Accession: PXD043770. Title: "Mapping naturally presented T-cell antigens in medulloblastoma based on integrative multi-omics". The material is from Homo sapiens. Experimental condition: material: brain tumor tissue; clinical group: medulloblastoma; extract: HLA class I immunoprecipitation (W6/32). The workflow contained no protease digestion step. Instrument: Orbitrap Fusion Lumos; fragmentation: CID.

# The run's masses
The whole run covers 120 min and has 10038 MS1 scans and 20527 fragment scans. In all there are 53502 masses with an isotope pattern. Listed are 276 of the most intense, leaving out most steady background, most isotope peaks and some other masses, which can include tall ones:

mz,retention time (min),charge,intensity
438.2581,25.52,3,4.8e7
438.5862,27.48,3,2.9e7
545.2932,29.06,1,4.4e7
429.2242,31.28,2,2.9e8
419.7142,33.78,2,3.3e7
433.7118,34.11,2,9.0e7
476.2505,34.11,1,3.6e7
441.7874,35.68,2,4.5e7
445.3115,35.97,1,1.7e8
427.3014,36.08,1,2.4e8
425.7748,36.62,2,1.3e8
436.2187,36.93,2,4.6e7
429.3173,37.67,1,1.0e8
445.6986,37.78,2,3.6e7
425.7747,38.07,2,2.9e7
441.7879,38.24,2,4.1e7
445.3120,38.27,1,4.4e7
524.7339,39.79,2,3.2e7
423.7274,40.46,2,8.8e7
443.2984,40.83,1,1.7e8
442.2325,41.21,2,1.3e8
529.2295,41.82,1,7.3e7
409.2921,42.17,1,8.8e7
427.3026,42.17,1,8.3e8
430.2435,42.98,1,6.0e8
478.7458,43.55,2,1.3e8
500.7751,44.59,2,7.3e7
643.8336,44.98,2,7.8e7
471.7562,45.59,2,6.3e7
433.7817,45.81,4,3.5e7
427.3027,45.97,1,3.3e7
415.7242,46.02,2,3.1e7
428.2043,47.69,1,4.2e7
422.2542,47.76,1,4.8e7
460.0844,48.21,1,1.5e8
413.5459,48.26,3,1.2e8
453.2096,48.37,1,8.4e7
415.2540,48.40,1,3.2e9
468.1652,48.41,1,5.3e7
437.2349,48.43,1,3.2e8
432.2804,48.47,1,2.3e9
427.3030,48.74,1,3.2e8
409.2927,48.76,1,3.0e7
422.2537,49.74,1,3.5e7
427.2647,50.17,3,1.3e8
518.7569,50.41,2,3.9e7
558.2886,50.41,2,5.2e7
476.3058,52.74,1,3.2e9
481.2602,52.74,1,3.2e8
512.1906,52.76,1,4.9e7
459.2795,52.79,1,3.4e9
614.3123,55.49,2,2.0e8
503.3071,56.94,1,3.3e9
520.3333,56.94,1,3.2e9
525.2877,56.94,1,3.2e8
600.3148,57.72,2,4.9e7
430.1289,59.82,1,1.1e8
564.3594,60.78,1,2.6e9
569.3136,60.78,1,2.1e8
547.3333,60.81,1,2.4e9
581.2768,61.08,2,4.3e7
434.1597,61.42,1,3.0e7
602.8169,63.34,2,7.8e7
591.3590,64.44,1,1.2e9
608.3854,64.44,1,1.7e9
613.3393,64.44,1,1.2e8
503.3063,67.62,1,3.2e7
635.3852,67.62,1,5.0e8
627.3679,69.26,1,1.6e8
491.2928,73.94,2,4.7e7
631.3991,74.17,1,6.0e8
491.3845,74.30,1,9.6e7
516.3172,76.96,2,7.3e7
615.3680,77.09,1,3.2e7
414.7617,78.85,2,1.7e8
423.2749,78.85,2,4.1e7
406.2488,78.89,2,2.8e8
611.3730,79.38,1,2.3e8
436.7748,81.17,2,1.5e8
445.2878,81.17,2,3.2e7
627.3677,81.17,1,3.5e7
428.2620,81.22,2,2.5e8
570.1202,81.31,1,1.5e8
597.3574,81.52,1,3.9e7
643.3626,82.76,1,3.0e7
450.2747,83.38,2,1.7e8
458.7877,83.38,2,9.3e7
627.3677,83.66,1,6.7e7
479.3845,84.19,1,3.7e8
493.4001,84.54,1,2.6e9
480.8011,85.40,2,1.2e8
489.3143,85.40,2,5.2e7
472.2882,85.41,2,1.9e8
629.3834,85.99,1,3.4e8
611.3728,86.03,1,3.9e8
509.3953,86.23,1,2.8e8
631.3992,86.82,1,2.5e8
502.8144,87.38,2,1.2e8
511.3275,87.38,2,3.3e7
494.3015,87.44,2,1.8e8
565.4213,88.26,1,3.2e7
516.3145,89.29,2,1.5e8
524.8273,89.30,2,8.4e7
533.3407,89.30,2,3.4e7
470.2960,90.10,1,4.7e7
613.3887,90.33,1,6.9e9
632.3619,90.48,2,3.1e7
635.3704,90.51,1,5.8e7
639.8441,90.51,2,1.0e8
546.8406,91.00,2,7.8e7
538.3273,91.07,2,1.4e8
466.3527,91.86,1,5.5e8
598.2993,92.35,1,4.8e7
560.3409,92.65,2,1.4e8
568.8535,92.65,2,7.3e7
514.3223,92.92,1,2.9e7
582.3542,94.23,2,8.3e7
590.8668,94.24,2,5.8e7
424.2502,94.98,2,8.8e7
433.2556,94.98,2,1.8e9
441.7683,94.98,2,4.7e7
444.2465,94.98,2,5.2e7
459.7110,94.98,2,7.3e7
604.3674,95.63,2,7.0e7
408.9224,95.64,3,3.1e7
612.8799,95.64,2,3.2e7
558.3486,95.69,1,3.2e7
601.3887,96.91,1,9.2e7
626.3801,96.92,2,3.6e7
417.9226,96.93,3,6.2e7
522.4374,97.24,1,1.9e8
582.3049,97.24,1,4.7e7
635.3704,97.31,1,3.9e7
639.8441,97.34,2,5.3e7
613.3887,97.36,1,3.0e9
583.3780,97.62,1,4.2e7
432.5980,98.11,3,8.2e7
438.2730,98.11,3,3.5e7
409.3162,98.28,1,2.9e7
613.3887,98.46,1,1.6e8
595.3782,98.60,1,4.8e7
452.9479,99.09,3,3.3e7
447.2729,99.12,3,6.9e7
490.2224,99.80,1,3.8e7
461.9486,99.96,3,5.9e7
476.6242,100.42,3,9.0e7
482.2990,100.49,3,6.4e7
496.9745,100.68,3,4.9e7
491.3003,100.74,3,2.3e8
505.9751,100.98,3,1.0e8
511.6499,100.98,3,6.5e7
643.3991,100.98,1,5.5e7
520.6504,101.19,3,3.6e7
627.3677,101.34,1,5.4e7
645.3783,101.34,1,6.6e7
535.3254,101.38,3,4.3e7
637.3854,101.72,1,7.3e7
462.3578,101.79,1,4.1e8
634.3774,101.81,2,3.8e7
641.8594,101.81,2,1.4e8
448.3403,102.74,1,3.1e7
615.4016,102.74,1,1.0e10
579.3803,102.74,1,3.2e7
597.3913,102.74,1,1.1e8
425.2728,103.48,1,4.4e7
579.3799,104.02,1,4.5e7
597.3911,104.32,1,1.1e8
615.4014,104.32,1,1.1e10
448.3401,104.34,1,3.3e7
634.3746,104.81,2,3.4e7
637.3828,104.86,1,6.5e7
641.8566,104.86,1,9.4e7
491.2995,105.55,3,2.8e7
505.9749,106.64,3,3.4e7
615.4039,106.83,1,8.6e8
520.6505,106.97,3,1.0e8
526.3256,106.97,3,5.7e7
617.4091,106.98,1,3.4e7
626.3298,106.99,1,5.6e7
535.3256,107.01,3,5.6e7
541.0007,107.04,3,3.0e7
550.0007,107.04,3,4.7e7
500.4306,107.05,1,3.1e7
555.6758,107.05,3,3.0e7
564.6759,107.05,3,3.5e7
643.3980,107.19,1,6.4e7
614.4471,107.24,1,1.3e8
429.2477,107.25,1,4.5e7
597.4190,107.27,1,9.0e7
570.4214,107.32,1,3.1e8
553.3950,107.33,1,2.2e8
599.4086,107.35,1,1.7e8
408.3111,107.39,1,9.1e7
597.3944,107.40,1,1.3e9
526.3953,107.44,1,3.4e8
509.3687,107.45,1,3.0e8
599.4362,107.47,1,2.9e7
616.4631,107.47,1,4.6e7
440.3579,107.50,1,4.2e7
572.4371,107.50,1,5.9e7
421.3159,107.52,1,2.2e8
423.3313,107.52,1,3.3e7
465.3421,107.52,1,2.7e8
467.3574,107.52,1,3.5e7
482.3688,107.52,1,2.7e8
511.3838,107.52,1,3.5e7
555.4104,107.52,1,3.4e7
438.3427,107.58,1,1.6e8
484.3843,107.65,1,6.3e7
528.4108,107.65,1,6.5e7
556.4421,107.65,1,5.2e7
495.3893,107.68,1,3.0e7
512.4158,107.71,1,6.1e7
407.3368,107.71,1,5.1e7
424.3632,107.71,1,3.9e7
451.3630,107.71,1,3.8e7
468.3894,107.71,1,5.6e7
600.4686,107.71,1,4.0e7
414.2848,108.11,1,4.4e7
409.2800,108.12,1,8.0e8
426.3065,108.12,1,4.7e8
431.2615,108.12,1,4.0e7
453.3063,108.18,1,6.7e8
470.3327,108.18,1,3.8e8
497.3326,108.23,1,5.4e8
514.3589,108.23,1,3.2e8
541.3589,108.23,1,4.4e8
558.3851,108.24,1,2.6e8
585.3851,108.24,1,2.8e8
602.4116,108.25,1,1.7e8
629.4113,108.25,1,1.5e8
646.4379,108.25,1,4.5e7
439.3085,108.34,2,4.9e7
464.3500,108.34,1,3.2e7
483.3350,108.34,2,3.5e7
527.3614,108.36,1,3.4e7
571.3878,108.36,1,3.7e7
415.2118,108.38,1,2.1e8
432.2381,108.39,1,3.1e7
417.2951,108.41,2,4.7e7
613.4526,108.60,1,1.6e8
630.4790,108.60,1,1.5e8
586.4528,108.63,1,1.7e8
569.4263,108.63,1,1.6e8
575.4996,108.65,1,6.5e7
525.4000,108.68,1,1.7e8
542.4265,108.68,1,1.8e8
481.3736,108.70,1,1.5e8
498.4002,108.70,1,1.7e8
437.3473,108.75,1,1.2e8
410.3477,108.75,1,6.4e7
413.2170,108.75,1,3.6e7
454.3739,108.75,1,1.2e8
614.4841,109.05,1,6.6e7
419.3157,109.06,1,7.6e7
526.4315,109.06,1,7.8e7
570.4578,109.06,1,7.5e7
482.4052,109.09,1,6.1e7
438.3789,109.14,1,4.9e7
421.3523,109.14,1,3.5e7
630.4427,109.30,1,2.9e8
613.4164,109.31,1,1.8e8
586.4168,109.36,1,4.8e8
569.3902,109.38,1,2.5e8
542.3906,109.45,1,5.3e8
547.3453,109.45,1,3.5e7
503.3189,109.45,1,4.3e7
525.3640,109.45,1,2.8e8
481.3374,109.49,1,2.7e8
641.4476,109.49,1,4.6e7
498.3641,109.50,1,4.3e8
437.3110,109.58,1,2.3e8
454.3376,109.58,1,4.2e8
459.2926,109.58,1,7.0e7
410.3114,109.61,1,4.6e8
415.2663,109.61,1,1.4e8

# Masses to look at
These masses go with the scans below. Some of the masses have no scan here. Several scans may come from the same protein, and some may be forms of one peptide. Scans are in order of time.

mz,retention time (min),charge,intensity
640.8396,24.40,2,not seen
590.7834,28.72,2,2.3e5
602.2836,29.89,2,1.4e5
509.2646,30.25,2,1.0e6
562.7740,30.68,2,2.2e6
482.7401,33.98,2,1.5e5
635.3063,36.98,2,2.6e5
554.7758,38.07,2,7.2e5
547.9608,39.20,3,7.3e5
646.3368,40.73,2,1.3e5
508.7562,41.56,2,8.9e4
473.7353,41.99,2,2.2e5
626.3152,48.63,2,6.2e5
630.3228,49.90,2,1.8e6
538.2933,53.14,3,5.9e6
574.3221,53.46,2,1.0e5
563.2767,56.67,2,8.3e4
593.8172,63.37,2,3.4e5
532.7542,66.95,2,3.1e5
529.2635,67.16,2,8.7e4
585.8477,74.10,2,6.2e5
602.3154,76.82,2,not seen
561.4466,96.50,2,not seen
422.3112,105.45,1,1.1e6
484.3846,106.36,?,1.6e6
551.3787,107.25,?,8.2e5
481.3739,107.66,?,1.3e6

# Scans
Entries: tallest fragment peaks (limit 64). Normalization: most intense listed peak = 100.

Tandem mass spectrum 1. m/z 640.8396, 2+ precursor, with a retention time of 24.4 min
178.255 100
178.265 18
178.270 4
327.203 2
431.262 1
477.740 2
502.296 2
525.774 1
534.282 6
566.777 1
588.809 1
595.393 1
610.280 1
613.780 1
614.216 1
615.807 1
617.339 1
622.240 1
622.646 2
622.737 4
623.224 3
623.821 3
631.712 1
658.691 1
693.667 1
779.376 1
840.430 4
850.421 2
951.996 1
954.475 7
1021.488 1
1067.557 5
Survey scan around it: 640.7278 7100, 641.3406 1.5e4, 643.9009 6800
Fragment annotation: 327.203 b3; 431.262 y4; 477.740 y10^2; 502.296 y5; 525.774 y11-NH3^2; 534.282 y11^2; 566.777 b12-NH3^2; 779.376 b8; 840.430 y9; 850.421 b9; 954.475 y10; 1021.488 b11; 1067.557 y11
Potential peptides:
* NVINGGSHAGNKL: 0.98
Source protein: Gamma-enolase (ENO2, P09104) (or a close relative)

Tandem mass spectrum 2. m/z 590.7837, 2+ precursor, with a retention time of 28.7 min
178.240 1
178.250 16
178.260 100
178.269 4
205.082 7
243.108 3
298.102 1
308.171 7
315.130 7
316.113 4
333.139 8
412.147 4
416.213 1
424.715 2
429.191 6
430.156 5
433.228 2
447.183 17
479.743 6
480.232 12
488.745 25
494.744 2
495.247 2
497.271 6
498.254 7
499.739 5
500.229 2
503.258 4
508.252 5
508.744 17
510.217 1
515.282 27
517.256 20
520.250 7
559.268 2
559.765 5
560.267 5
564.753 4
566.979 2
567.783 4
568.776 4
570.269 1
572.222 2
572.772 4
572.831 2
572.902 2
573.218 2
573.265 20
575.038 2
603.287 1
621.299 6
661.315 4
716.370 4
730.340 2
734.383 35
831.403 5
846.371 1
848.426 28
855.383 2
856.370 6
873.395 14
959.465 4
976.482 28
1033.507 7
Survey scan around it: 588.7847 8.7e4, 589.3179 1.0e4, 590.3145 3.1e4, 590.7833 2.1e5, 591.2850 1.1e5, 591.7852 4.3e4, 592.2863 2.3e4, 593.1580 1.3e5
Fragment annotation: 205.082 y2; 243.108 int NQ; 308.171 b3; 315.130 y3-H2O; 316.113 y3-NH3; 333.139 y3; 424.715 b8^2; 430.156 y4-NH3; 447.183 y4; 479.743 b9-H2O^2; 480.232 b9-NH3^2; 488.745 b9^2; 508.252 b10-H2O^2; 508.744 b10-NH3^2; 517.256 b10^2; 520.250 b5; 560.267 y5; 603.287 b6-H2O; 621.299 b6; 661.315 y6; 716.370 b7-H2O; 734.383 b7; 831.403 b8-NH3; 848.426 b8; 855.383 y8-H2O; 856.370 y8-NH3; 873.395 y8; 959.465 b9-NH3; 976.482 b9; 1033.507 b10
Potential peptides:
* LGHPDTLNQGE: 0.99
Source protein: Protein S100-A9 (S100A9, P06702)

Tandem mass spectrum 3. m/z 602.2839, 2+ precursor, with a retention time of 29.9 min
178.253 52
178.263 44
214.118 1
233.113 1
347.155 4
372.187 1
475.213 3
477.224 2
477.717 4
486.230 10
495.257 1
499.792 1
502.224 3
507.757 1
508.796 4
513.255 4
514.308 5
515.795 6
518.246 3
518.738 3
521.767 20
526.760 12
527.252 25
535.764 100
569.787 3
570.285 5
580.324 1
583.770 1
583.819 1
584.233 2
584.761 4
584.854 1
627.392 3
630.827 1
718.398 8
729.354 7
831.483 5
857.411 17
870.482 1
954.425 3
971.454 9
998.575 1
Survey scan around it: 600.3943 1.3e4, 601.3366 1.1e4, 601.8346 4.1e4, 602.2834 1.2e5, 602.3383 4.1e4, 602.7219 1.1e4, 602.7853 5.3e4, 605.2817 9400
Fragment annotation: 214.118 int NV; 233.113 y2; 347.155 y3; 475.213 y4; 477.224 b8-H2O^2; 477.717 b8-NH3^2; 486.230 b8^2; 502.224 b4; 526.760 b9-H2O^2; 527.252 b9-NH3^2; 535.764 b9^2; 570.285 y5-H2O; 729.354 b6; 857.411 b7; 954.425 b8-NH3; 971.454 b8
Potential peptides:
* DETRNLQNVD: 0.99
Source protein: CD44 antigen (CD44, P16070)
Probable co-eluting peptide: TAAQITQRKW (2+, m/z 601.84): 372.187 b4; 718.398 y5; 831.483 y6; 870.482 b8; 998.575 b9

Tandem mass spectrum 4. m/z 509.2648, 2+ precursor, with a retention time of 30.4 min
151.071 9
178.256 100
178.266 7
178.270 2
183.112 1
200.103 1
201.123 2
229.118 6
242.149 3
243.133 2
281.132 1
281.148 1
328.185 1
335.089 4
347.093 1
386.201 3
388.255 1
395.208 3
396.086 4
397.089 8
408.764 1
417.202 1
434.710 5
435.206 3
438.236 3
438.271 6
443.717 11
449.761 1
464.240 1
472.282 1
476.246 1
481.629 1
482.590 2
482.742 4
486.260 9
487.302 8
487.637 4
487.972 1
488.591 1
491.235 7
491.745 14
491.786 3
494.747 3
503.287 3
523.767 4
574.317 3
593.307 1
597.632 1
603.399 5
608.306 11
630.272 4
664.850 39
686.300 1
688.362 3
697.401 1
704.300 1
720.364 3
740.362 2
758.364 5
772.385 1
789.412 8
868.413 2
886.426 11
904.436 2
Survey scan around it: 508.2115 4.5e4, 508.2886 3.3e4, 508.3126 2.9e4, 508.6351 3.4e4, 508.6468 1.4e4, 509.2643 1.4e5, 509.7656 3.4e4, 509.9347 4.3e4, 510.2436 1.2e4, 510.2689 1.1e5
Fragment annotation: 201.123 a2; 229.118 b2; 242.149 y2-H2O; 243.133 y2-NH3; 386.201 y7-H2O^2; 388.255 y3; 395.208 y7^2; 434.710 b8-H2O^2; 435.206 b8-NH3^2; 443.717 b8^2; 486.260 y4-NH3; 503.287 y4; 574.317 y5; 630.272 b6; 688.362 y6; 740.362 b7-H2O; 758.364 b7; 772.385 y7-NH3; 789.412 y7; 868.413 b8-H2O; 886.426 b8; 904.436 y8
Potential peptides:
* LDTNADKQL: 0.99
Source protein: Protein S100-A9 (S100A9, P06702)

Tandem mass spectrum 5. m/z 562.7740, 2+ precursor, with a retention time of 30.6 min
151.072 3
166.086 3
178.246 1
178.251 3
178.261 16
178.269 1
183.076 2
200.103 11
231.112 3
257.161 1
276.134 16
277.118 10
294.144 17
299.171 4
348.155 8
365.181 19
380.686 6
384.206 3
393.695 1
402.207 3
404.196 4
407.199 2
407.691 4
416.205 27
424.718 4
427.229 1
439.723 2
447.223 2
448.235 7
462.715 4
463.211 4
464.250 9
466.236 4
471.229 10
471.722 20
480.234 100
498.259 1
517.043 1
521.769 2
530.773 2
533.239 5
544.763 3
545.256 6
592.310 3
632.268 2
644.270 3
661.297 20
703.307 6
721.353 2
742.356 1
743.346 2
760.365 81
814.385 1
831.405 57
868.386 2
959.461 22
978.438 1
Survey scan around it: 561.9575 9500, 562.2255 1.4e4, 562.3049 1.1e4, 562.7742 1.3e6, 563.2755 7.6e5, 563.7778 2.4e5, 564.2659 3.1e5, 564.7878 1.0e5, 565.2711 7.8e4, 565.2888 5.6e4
Fragment annotation: 166.086 y1; 200.103 int AQ; 257.161 b2; 276.134 y2-H2O; 277.118 y2-NH3; 294.144 y2; 299.171 int QVA; 348.155 y3-NH3; 365.181 y3; 380.686 b6^2; 404.196 b3; 407.199 b7-H2O^2; 407.691 b7-NH3^2; 416.205 b7^2; 427.229 int QVAQ; 447.223 y4-NH3; 464.250 y4; 471.229 b8-H2O^2; 471.722 b8-NH3^2; 480.234 b8^2; 530.773 prec-CH4SO^2; 533.239 b4; 592.310 y5; 644.270 b5-NH3; 661.297 b5; 721.353 y6; 742.356 b6-H2O; 743.346 b6-NH3; 760.365 b6; 831.405 b7; 868.386 y7; 959.461 b8; 978.438 y8-H2O
Potential peptides:
* KQM(+15.99)EQVAQF: 0.99
Source protein: Transgelin (TAGLN, Q01995)

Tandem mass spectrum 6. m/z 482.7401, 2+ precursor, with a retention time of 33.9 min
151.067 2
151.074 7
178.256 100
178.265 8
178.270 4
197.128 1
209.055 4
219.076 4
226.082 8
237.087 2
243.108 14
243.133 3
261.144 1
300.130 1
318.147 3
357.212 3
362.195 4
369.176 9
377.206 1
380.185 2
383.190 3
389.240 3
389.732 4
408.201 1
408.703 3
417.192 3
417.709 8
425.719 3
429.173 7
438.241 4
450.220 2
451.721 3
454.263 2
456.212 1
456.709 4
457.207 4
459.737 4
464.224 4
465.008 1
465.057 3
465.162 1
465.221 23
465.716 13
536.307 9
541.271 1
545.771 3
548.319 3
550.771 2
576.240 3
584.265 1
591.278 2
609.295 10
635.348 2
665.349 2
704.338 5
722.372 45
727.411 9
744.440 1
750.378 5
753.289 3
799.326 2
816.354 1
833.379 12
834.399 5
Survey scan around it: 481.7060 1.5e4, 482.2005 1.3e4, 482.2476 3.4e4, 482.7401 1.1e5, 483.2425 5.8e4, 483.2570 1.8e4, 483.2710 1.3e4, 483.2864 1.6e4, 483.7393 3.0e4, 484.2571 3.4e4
Fragment annotation: 226.082 b2-NH3; 243.108 b2; 243.133 y2-H2O; 261.144 y2; 300.130 b3; 389.240 y3; 417.192 b7^2; 425.719 y7^2; 429.173 b4; 536.307 y4; 576.240 b5; 665.349 y5; 704.338 b6; 722.372 y6; 816.354 b7-NH3; 833.379 b7
Potential peptides:
* NQGEFKEL: 0.99
Source protein: Protein S100-A9 (S100A9, P06702)

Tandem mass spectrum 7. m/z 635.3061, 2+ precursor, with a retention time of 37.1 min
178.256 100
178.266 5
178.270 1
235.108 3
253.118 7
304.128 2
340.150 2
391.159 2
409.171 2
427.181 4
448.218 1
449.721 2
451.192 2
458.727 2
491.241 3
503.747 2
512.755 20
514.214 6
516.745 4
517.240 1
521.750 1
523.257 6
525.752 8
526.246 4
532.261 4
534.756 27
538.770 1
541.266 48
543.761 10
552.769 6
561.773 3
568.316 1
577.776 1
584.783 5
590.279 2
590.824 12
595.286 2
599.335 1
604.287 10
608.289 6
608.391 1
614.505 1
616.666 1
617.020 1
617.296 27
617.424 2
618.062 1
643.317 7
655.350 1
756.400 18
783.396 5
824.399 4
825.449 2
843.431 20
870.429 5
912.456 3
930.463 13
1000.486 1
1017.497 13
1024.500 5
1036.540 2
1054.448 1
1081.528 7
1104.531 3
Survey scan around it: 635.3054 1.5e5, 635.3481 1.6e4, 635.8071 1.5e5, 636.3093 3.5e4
Fragment annotation: 235.108 y2-H2O; 253.118 y2; 340.150 y3; 409.171 y4-H2O; 427.181 y4; 503.747 y10-H2O^2; 512.755 y10^2; 514.214 y5; 532.261 y11-H2O^2; 541.266 y11^2; 543.761 b12-H2O^2; 552.769 b12^2; 584.783 y12^2; 643.317 b7; 756.400 b8; 783.396 y7; 843.431 b9; 870.429 y8; 912.456 b10-H2O; 930.463 b10; 1017.497 b11; 1024.500 y10; 1081.528 y11; 1104.531 b12
Potential peptides:
* TSGPGSRISSSSF: 0.99
Source protein: Keratin, type II cytoskeletal 8 (KRT8, P05787) (or a close relative)

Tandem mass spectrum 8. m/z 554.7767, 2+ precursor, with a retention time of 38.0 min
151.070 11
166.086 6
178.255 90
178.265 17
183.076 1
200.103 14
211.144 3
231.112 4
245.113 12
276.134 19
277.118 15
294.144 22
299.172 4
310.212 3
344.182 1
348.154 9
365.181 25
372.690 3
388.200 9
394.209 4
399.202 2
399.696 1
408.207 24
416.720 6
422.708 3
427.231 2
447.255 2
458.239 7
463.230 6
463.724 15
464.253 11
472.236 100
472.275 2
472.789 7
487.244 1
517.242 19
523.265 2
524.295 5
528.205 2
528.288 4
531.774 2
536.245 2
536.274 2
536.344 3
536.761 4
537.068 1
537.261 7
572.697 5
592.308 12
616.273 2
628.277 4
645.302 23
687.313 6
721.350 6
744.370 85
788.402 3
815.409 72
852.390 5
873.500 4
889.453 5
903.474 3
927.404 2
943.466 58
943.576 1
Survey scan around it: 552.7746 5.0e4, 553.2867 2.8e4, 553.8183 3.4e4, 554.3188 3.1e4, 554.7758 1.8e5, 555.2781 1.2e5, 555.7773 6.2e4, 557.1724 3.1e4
Against scan 5, this peptide measures about 15.99 Da lighter. Recurring here: scan 5's y1, y2, y3, y4, y5 and y6. Moved by the same mass, divided by the ion's charge: that scan's b3 to 388.200, b4 to 517.242, b5 to 645.302, b6 to 744.370, b6^2 to 372.690.
Fragment annotation: 166.086 y1; 200.103 int AQ; 276.134 y2-H2O; 277.118 y2-NH3; 294.144 y2; 299.172 int QVA; 348.154 y3-NH3; 365.181 y3; 372.690 b6^2; 388.200 b3; 399.202 b7-H2O^2; 399.696 b7-NH3^2; 408.207 b7^2; 427.231 int QVAQ; 463.230 b8-H2O^2; 463.724 b8-NH3^2; 464.253 y4; 472.236 b8^2; 517.242 b4; 592.308 y5; 628.277 b5-NH3; 645.302 b5; 721.350 y6; 744.370 b6; 815.409 b7; 852.390 y7; 943.466 b8
Potential peptides:
* KQMEQVAQF: 0.99
Source protein: Transgelin (TAGLN, Q01995)

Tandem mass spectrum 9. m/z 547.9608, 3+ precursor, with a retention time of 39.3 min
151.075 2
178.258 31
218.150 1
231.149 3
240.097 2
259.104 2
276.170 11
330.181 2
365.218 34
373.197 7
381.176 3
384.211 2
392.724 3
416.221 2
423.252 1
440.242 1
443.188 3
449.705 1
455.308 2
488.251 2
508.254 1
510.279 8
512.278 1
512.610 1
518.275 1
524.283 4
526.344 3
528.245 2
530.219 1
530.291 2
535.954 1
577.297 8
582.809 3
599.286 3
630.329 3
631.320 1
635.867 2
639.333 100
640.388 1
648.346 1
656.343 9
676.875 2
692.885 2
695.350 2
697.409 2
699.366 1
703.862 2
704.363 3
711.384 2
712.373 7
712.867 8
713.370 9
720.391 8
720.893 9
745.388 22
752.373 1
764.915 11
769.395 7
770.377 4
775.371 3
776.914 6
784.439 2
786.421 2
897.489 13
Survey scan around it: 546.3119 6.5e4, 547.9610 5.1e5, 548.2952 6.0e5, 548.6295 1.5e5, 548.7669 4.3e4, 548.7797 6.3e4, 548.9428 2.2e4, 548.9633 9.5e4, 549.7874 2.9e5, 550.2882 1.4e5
Fragment annotation: 218.150 y2; 240.097 b3-H2O; 259.104 int SGN; 276.170 int FK; 365.218 y3; 373.197 y7^2; 381.176 int PAPD; 440.242 b9-H2O^2; 443.188 b5; 455.308 int RIGK; 488.251 int PDFK; 510.279 y15^3; 524.283 b11-H2O^2; 528.245 int PAPDF; 577.297 y5; 599.286 b6; 630.329 y6-H2O; 635.867 y12^2; 639.333 b13^2; 656.343 int PAPDFK; 692.885 y13^2; 695.350 b7-NH3; 703.862 b14-H2O^2; 704.363 b14-H2O^2 13C; 712.373 b7; 712.867 b14^2; 713.370 b14^2 13C; 745.388 y7; 752.373 b8-NH3; 764.915 y15^2; 769.395 b8; 776.914 b15^2; 897.489 b9
Potential peptides:
* (+42.01)-ASGNARIGKPAPDFKA: 0.99
Source protein: Peroxiredoxin-2 (PRDX2, P32119)

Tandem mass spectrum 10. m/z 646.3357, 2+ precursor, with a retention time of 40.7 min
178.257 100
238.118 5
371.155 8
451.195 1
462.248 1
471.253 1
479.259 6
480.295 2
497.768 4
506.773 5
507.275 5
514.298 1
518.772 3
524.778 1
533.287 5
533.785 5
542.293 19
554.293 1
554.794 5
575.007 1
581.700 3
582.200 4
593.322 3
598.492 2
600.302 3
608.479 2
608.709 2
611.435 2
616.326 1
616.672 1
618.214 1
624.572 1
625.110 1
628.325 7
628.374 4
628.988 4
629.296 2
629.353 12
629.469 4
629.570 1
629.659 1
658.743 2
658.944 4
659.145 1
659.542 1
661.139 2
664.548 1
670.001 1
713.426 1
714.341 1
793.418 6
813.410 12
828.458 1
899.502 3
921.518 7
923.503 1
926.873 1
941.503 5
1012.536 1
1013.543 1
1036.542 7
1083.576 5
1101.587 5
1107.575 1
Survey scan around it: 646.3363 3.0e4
Fragment annotation: none
Potential peptides: unassigned

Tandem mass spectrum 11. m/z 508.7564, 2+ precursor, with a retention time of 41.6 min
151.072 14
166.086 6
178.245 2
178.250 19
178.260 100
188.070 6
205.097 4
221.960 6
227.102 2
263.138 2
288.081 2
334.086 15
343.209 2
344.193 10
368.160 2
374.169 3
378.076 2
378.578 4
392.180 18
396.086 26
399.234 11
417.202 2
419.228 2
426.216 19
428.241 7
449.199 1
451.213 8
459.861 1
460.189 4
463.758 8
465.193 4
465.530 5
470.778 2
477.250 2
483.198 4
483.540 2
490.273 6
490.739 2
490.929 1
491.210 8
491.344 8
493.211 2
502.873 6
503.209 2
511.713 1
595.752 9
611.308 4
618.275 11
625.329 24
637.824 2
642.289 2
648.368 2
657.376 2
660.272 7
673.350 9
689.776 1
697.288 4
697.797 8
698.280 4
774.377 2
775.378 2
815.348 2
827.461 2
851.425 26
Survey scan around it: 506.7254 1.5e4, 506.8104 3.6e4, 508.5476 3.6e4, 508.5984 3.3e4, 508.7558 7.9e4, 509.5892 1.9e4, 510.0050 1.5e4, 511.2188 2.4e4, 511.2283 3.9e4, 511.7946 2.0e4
Fragment annotation: 166.086 y1; 374.169 y3-H2O; 392.180 y3; 399.234 b3; 426.216 b7^2; 503.209 y4-H2O; 618.275 y5; 625.329 b5; 774.377 y6; 851.425 b7
Potential peptides:
* IERPEPEF: 0.98
Source protein: Programmed cell death protein 10 (PDCD10, Q9BUL8)

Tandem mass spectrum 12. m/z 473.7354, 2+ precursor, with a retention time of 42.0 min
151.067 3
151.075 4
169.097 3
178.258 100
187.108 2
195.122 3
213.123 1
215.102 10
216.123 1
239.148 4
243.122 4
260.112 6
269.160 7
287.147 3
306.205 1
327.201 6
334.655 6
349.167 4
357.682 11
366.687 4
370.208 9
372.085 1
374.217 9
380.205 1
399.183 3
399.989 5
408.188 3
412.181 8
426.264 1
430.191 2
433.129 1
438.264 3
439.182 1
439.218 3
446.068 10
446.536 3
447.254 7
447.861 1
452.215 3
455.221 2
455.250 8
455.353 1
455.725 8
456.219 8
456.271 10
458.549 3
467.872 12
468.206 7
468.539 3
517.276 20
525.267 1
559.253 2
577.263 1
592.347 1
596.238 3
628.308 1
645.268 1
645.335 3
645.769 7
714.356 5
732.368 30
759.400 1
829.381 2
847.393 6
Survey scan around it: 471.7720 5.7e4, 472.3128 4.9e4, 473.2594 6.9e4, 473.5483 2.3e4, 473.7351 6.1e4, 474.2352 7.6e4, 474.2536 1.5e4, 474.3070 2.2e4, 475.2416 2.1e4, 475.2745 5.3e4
Fragment annotation: 187.108 a2; 215.102 b2; 269.160 y2; 357.682 y6-H2O^2; 366.687 y6^2; 370.208 y3; 399.183 b7-H2O^2; 408.188 b7^2; 412.181 b4-H2O; 430.191 b4; 517.276 y4; 559.253 b5-H2O; 577.263 b5; 628.308 y5-NH3; 645.335 y5; 714.356 y6-H2O; 732.368 y6; 829.381 y7-H2O; 847.393 y7
Potential peptides:
* VDSQFTHL: 0.99
Source protein: Peroxiredoxin-2 (PRDX2, P32119) (or a close relative)

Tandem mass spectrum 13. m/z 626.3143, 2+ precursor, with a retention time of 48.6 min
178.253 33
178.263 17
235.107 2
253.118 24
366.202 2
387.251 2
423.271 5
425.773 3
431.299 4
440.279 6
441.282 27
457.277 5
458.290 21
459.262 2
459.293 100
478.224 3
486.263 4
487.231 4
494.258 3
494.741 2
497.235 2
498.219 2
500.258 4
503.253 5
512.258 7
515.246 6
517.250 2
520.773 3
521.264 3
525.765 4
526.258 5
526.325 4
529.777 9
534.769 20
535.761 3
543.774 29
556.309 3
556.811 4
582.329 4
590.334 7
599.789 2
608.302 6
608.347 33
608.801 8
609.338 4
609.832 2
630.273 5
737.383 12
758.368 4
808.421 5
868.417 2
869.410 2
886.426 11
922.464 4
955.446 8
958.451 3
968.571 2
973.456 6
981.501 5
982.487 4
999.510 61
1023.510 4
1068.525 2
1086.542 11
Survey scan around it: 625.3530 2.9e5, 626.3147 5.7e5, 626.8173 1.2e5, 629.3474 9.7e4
Compared with scan 4, this peptide measures about 234.10 Da heavier. Recurring here: scan 4's b6, b7 and b8. Shifted by that mass, divided by the ion's charge: that scan's y4 to 737.383 (y6 here), y5 to 808.421 (y7 here), y6 to 922.464 (y8 here), y7 to 1023.510 (y9 here), y7^2 to 512.258 (y9^2 here).
Fragment annotation: 235.107 y2-H2O; 253.118 y2; 366.202 y3; 457.277 int KQLS; 494.258 y4; 497.235 b5-H2O; 498.219 b5-NH3; 500.258 b9^2; 503.253 y9-H2O^2; 512.258 y9^2; 515.246 b5; 534.769 b10-H2O^2; 543.774 b10^2; 630.273 b6; 737.383 y6; 758.368 b7; 808.421 y7; 868.417 b8-H2O; 886.426 b8; 922.464 y8; 981.501 b9-H2O; 982.487 b9-NH3; 999.510 b9; 1023.510 y9; 1068.525 b10-H2O; 1086.542 b10
Potential peptides:
* LDTNADKQLSF: 0.99
Source protein: Protein S100-A9 (S100A9, P06702)

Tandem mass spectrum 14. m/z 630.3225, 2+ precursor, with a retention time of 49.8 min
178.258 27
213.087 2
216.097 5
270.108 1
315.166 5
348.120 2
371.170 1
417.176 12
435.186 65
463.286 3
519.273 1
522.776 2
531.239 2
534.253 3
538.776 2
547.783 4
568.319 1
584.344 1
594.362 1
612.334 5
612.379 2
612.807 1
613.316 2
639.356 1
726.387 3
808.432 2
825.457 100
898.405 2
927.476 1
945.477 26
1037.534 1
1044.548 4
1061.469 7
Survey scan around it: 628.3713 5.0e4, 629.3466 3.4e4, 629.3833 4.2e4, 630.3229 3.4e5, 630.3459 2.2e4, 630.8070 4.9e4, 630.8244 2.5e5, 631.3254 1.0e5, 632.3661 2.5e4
Fragment annotation: 213.087 int PD; 216.097 b2; 270.108 int PDG; 315.166 b3; 417.176 y4-H2O; 435.186 y4; 519.273 b10^2; 522.776 y10^2; 534.253 y5; 538.776 b11-H2O^2; 547.783 b11^2; 568.319 b5; 639.356 b6; 726.387 b7; 808.432 b8-NH3; 825.457 b8; 945.477 y9; 1037.534 b10; 1044.548 y10
Potential peptides:
* TNVPRASVPDGF: 0.99
Source protein: Macrophage migration inhibitory factor (MIF, P14174)

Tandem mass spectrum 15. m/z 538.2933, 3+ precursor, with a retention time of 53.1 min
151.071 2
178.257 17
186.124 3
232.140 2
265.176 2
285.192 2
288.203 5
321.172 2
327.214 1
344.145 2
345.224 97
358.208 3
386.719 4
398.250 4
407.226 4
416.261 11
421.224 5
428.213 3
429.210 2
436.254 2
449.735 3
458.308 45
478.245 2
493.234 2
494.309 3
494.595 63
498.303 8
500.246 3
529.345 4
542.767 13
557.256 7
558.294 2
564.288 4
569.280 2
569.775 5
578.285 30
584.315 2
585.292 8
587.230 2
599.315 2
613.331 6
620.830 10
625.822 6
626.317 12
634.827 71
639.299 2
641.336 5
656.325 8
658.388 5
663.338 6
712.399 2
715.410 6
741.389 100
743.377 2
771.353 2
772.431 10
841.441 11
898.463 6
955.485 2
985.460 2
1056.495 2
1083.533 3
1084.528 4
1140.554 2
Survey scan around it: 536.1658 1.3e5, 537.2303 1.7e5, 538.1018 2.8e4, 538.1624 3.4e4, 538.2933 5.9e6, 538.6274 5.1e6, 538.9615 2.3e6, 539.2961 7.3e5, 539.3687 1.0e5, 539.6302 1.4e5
Fragment annotation: 186.124 b2; 265.176 y5^2; 285.192 b3; 288.203 y2; 327.214 y3-H2O; 344.145 int VDE; 345.224 y3; 358.208 y7^2; 386.719 y8^2; 398.250 int ALGR; 421.224 b8^2; 428.213 int VNVD; 436.254 y9^2; 449.735 b9^2; 458.308 y4; 478.245 b10^2; 498.303 b5; 529.345 y5; 542.767 b11^2; 569.280 b12-H2O^2; 569.775 b12-NH3^2; 578.285 b12^2; 613.331 b6; 625.822 b13-H2O^2; 626.317 b13-NH3^2; 634.827 b13^2; 656.325 y13-NH3^2; 658.388 y6; 663.338 b14^2; 715.410 y7; 741.389 b15^2; 772.431 y8; 841.441 b8; 898.463 b9; 955.485 b10; 1084.528 b11
Potential peptides:
* GKVNVDEVGGEALGRL: 0.90
Source protein: Hemoglobin subunit beta (HBB, P68871) (or a close relative)

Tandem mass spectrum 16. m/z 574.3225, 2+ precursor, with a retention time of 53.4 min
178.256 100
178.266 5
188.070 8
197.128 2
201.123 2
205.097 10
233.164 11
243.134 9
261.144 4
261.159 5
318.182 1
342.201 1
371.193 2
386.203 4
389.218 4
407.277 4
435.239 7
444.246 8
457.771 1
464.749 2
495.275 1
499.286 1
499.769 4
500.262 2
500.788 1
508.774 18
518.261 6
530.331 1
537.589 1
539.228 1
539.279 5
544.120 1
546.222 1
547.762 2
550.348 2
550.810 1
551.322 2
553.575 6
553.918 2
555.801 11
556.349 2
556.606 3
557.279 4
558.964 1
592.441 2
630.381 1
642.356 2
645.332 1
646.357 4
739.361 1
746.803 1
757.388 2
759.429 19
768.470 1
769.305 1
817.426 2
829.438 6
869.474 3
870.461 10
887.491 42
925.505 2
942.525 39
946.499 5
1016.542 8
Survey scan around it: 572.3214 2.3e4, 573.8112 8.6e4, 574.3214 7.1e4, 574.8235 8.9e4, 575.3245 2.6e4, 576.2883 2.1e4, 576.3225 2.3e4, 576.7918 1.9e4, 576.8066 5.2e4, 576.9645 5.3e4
Fragment annotation: 233.164 a2; 243.134 y2-H2O; 261.144 y2; 261.159 b2; 371.193 y3-H2O; 386.203 int QEK; 389.218 b3; 444.246 b7^2; 499.286 int LQEK; 499.769 b8-H2O^2; 500.262 b8-NH3^2; 500.788 y8^2; 508.774 b8^2; 518.261 b4; 630.381 y5; 646.357 b5; 759.429 b6; 870.461 b7-NH3; 887.491 b7; 1016.542 b8
Potential peptides:
* FLQEKLQEI: 0.99
Source protein: AT-rich interactive domain-containing protein 4A (ARID4A, P29374)

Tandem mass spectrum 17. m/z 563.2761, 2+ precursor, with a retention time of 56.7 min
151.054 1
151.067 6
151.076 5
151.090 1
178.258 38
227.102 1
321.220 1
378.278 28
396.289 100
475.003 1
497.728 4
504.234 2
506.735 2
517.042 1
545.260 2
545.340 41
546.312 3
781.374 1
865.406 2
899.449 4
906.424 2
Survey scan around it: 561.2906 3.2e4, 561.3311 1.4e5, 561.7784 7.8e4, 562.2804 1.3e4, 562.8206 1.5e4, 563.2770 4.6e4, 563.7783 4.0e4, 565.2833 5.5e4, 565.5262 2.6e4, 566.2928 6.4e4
Fragment annotation: 227.102 b2; 497.728 b8^2; 865.406 b7; 899.449 y7
Potential peptides:
* PEFKSFEEL: 0.90
Source protein: Phosphorylase b kinase regulatory subunit beta (PHKB, Q93100)

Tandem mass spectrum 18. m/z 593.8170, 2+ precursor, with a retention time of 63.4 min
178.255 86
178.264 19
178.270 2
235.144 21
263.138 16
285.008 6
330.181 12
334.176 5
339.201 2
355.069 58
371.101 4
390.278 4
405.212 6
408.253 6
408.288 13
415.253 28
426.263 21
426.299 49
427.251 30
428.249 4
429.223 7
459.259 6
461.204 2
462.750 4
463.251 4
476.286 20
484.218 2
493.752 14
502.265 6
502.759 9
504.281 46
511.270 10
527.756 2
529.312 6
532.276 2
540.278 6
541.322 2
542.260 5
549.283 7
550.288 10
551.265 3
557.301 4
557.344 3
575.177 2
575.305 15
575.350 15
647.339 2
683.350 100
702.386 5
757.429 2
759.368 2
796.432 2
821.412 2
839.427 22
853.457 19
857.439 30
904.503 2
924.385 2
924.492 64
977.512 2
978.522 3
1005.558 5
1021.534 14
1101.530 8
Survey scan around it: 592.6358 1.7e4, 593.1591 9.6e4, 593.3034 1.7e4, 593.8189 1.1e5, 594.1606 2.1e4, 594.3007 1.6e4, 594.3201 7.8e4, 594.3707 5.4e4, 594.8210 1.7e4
Fragment annotation: 235.144 a2; 263.138 b2; 334.176 b3; 339.201 int AGLP; 462.750 y8^2; 463.251 y8^2 13C; 476.286 a5; 504.281 b5; 683.350 y5; 757.429 b7; 796.432 y6; 853.457 y7; 904.503 b8; 924.492 y8; 1005.558 b9
Potential peptides:
* YVAGLPRFTY: 0.99
Source protein: Kelch-like protein 36 (KLHL36, Q8N4N3)

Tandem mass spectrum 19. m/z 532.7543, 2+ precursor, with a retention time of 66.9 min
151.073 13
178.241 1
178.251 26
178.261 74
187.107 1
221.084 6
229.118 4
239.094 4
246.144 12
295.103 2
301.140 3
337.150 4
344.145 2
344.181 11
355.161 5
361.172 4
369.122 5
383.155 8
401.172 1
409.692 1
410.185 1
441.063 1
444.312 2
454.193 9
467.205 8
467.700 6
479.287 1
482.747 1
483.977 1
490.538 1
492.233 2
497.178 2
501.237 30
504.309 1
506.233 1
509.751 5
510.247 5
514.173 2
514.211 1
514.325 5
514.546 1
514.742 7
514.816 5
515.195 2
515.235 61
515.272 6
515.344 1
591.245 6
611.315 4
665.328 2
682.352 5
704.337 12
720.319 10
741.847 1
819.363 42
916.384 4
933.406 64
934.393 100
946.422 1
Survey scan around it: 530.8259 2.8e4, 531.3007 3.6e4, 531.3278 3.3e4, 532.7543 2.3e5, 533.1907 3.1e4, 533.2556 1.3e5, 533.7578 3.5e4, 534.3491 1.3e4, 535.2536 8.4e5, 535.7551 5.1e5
Fragment annotation: none
Potential peptides: unidentified

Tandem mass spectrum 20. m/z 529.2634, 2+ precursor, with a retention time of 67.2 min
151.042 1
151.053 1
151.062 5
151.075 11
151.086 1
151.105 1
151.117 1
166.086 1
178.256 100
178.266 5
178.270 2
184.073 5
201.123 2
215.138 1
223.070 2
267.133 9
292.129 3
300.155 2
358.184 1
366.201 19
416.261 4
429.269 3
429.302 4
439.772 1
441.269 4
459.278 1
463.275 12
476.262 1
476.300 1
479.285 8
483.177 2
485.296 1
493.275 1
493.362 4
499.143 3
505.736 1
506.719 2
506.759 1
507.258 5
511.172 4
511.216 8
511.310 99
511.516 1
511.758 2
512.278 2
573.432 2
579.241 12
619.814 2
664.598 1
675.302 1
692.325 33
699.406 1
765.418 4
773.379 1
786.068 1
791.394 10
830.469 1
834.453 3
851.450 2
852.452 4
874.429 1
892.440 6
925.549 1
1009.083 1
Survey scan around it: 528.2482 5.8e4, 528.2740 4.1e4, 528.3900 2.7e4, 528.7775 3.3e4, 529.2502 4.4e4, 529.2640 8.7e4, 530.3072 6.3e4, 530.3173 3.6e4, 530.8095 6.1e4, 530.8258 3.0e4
Fragment annotation: 166.086 y1; 267.133 y2; 366.201 y3; 479.285 y4; 579.241 b5; 675.302 b6-NH3; 692.325 b6; 773.379 b7-H2O; 791.394 b7; 874.429 b8-H2O; 892.440 b8
Potential peptides:
* ATYNEIVTF: 0.98
Source protein: RNA-binding protein FXR1 (FXR1, P51114)

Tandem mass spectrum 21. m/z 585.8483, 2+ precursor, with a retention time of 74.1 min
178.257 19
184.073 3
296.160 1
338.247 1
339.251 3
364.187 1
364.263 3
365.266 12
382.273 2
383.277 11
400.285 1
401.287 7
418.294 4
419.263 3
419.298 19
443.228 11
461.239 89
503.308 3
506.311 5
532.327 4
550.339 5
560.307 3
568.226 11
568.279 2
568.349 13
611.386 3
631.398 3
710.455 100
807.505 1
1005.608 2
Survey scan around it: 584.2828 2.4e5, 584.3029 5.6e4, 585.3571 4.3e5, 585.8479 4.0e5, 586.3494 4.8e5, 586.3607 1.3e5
Fragment annotation: 296.160 int PPT; 364.187 y3; 365.266 b3-H2O; 383.277 b3; 443.228 y4-H2O; 461.239 y4; 503.308 b9^2; 560.307 y5; 611.386 b5; 710.455 b6; 807.505 b7; 1005.608 b9
Potential peptides:
* RILDIVPPTF: 0.99
Source protein: Nuclear cap-binding protein subunit 1 (NCBP1, Q09161)

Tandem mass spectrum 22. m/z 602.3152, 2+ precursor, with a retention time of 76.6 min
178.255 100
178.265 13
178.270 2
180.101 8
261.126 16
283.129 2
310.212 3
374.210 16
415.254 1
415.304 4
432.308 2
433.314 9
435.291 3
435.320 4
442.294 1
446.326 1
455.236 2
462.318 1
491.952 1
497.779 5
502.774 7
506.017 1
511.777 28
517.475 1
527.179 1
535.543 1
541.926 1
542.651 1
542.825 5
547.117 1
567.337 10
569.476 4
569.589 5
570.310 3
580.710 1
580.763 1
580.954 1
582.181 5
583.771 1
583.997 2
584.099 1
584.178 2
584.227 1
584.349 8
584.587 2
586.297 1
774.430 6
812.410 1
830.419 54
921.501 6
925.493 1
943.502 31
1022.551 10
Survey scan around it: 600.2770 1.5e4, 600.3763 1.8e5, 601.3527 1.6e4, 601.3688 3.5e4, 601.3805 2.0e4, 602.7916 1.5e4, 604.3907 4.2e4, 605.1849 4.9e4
Fragment annotation: 261.126 b2; 283.129 y2; 310.212 b3-CH4SO; 374.210 b3; 502.774 b8-H2O^2; 511.777 b8^2; 586.297 y4; 774.430 b6; 812.410 y6-H2O; 830.419 y6; 921.501 b7; 925.493 y7-H2O; 943.502 y7; 1022.551 b8
Potential peptides:
* IM(+15.99)LPFRFTY: 0.99
Source protein: FAS-associated factor 2 (FAF2, Q96CS3)

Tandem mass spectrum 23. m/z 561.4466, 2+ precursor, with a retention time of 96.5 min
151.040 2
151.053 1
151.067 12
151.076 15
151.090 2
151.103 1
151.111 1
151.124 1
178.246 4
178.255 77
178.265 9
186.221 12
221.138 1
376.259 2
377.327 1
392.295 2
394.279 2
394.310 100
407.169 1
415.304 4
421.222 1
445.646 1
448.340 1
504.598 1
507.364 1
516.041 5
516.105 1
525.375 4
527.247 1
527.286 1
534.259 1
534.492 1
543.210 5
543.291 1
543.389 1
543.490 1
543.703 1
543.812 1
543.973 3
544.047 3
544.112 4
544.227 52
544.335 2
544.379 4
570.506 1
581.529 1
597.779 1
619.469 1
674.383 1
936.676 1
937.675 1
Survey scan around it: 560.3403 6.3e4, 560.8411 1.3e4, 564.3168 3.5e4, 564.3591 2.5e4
Fragment annotation: none
Potential peptides: unassigned

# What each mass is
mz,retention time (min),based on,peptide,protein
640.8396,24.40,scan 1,NVINGGSHAGNKL,ENO2 (or a close relative)
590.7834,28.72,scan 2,LGHPDTLNQGE,S100A9
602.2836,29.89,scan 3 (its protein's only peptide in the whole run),DETRNLQNVD,CD44 (rests on one peptide)
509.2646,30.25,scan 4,LDTNADKQL,S100A9
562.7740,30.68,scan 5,KQM(+15.99)EQVAQF,TAGLN
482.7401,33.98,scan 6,NQGEFKEL,S100A9
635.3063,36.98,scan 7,TSGPGSRISSSSF,KRT8 (or a close relative)
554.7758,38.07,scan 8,KQMEQVAQF,TAGLN
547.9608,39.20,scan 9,(+42.01)-ASGNARIGKPAPDFKA,PRDX2
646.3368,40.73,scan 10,no label,-
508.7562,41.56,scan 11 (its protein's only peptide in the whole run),IERPEPEF,PDCD10 (rests on one peptide)
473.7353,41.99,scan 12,VDSQFTHL,PRDX2 (or a close relative)
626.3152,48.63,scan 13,LDTNADKQLSF,S100A9
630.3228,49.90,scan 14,TNVPRASVPDGF,MIF
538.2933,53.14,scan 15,GKVNVDEVGGEALGRL,HBB (or a close relative)
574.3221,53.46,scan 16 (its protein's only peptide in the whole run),FLQEKLQEI,ARID4A (rests on one peptide)
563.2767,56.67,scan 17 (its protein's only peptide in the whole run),PEFKSFEEL,PHKB (rests on one peptide)
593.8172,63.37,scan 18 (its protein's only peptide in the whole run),YVAGLPRFTY,KLHL36 (rests on one peptide)
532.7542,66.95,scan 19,no label,-
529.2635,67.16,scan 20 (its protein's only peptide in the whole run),ATYNEIVTF,FXR1 (rests on one peptide)
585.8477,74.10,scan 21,RILDIVPPTF,NCBP1
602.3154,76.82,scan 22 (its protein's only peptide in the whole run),IM(+15.99)LPFRFTY,FAF2 (rests on one peptide)
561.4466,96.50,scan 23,no label,-
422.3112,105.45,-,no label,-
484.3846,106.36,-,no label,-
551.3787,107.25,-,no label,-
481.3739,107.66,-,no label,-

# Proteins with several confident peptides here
- Scans 2, 4, 6 and 13: 4 peptides of Protein S100-A9 (S100A9, P06702). These scans cover residues 26-40 and 66-76 of its 114 residues.
- Scans 9 and 12: 2 peptides of Peroxiredoxin-2 (PRDX2, P32119). These scans cover residues 2-17 and 77-84 of its 198 residues. 1 of the peptides could also come from a close relative.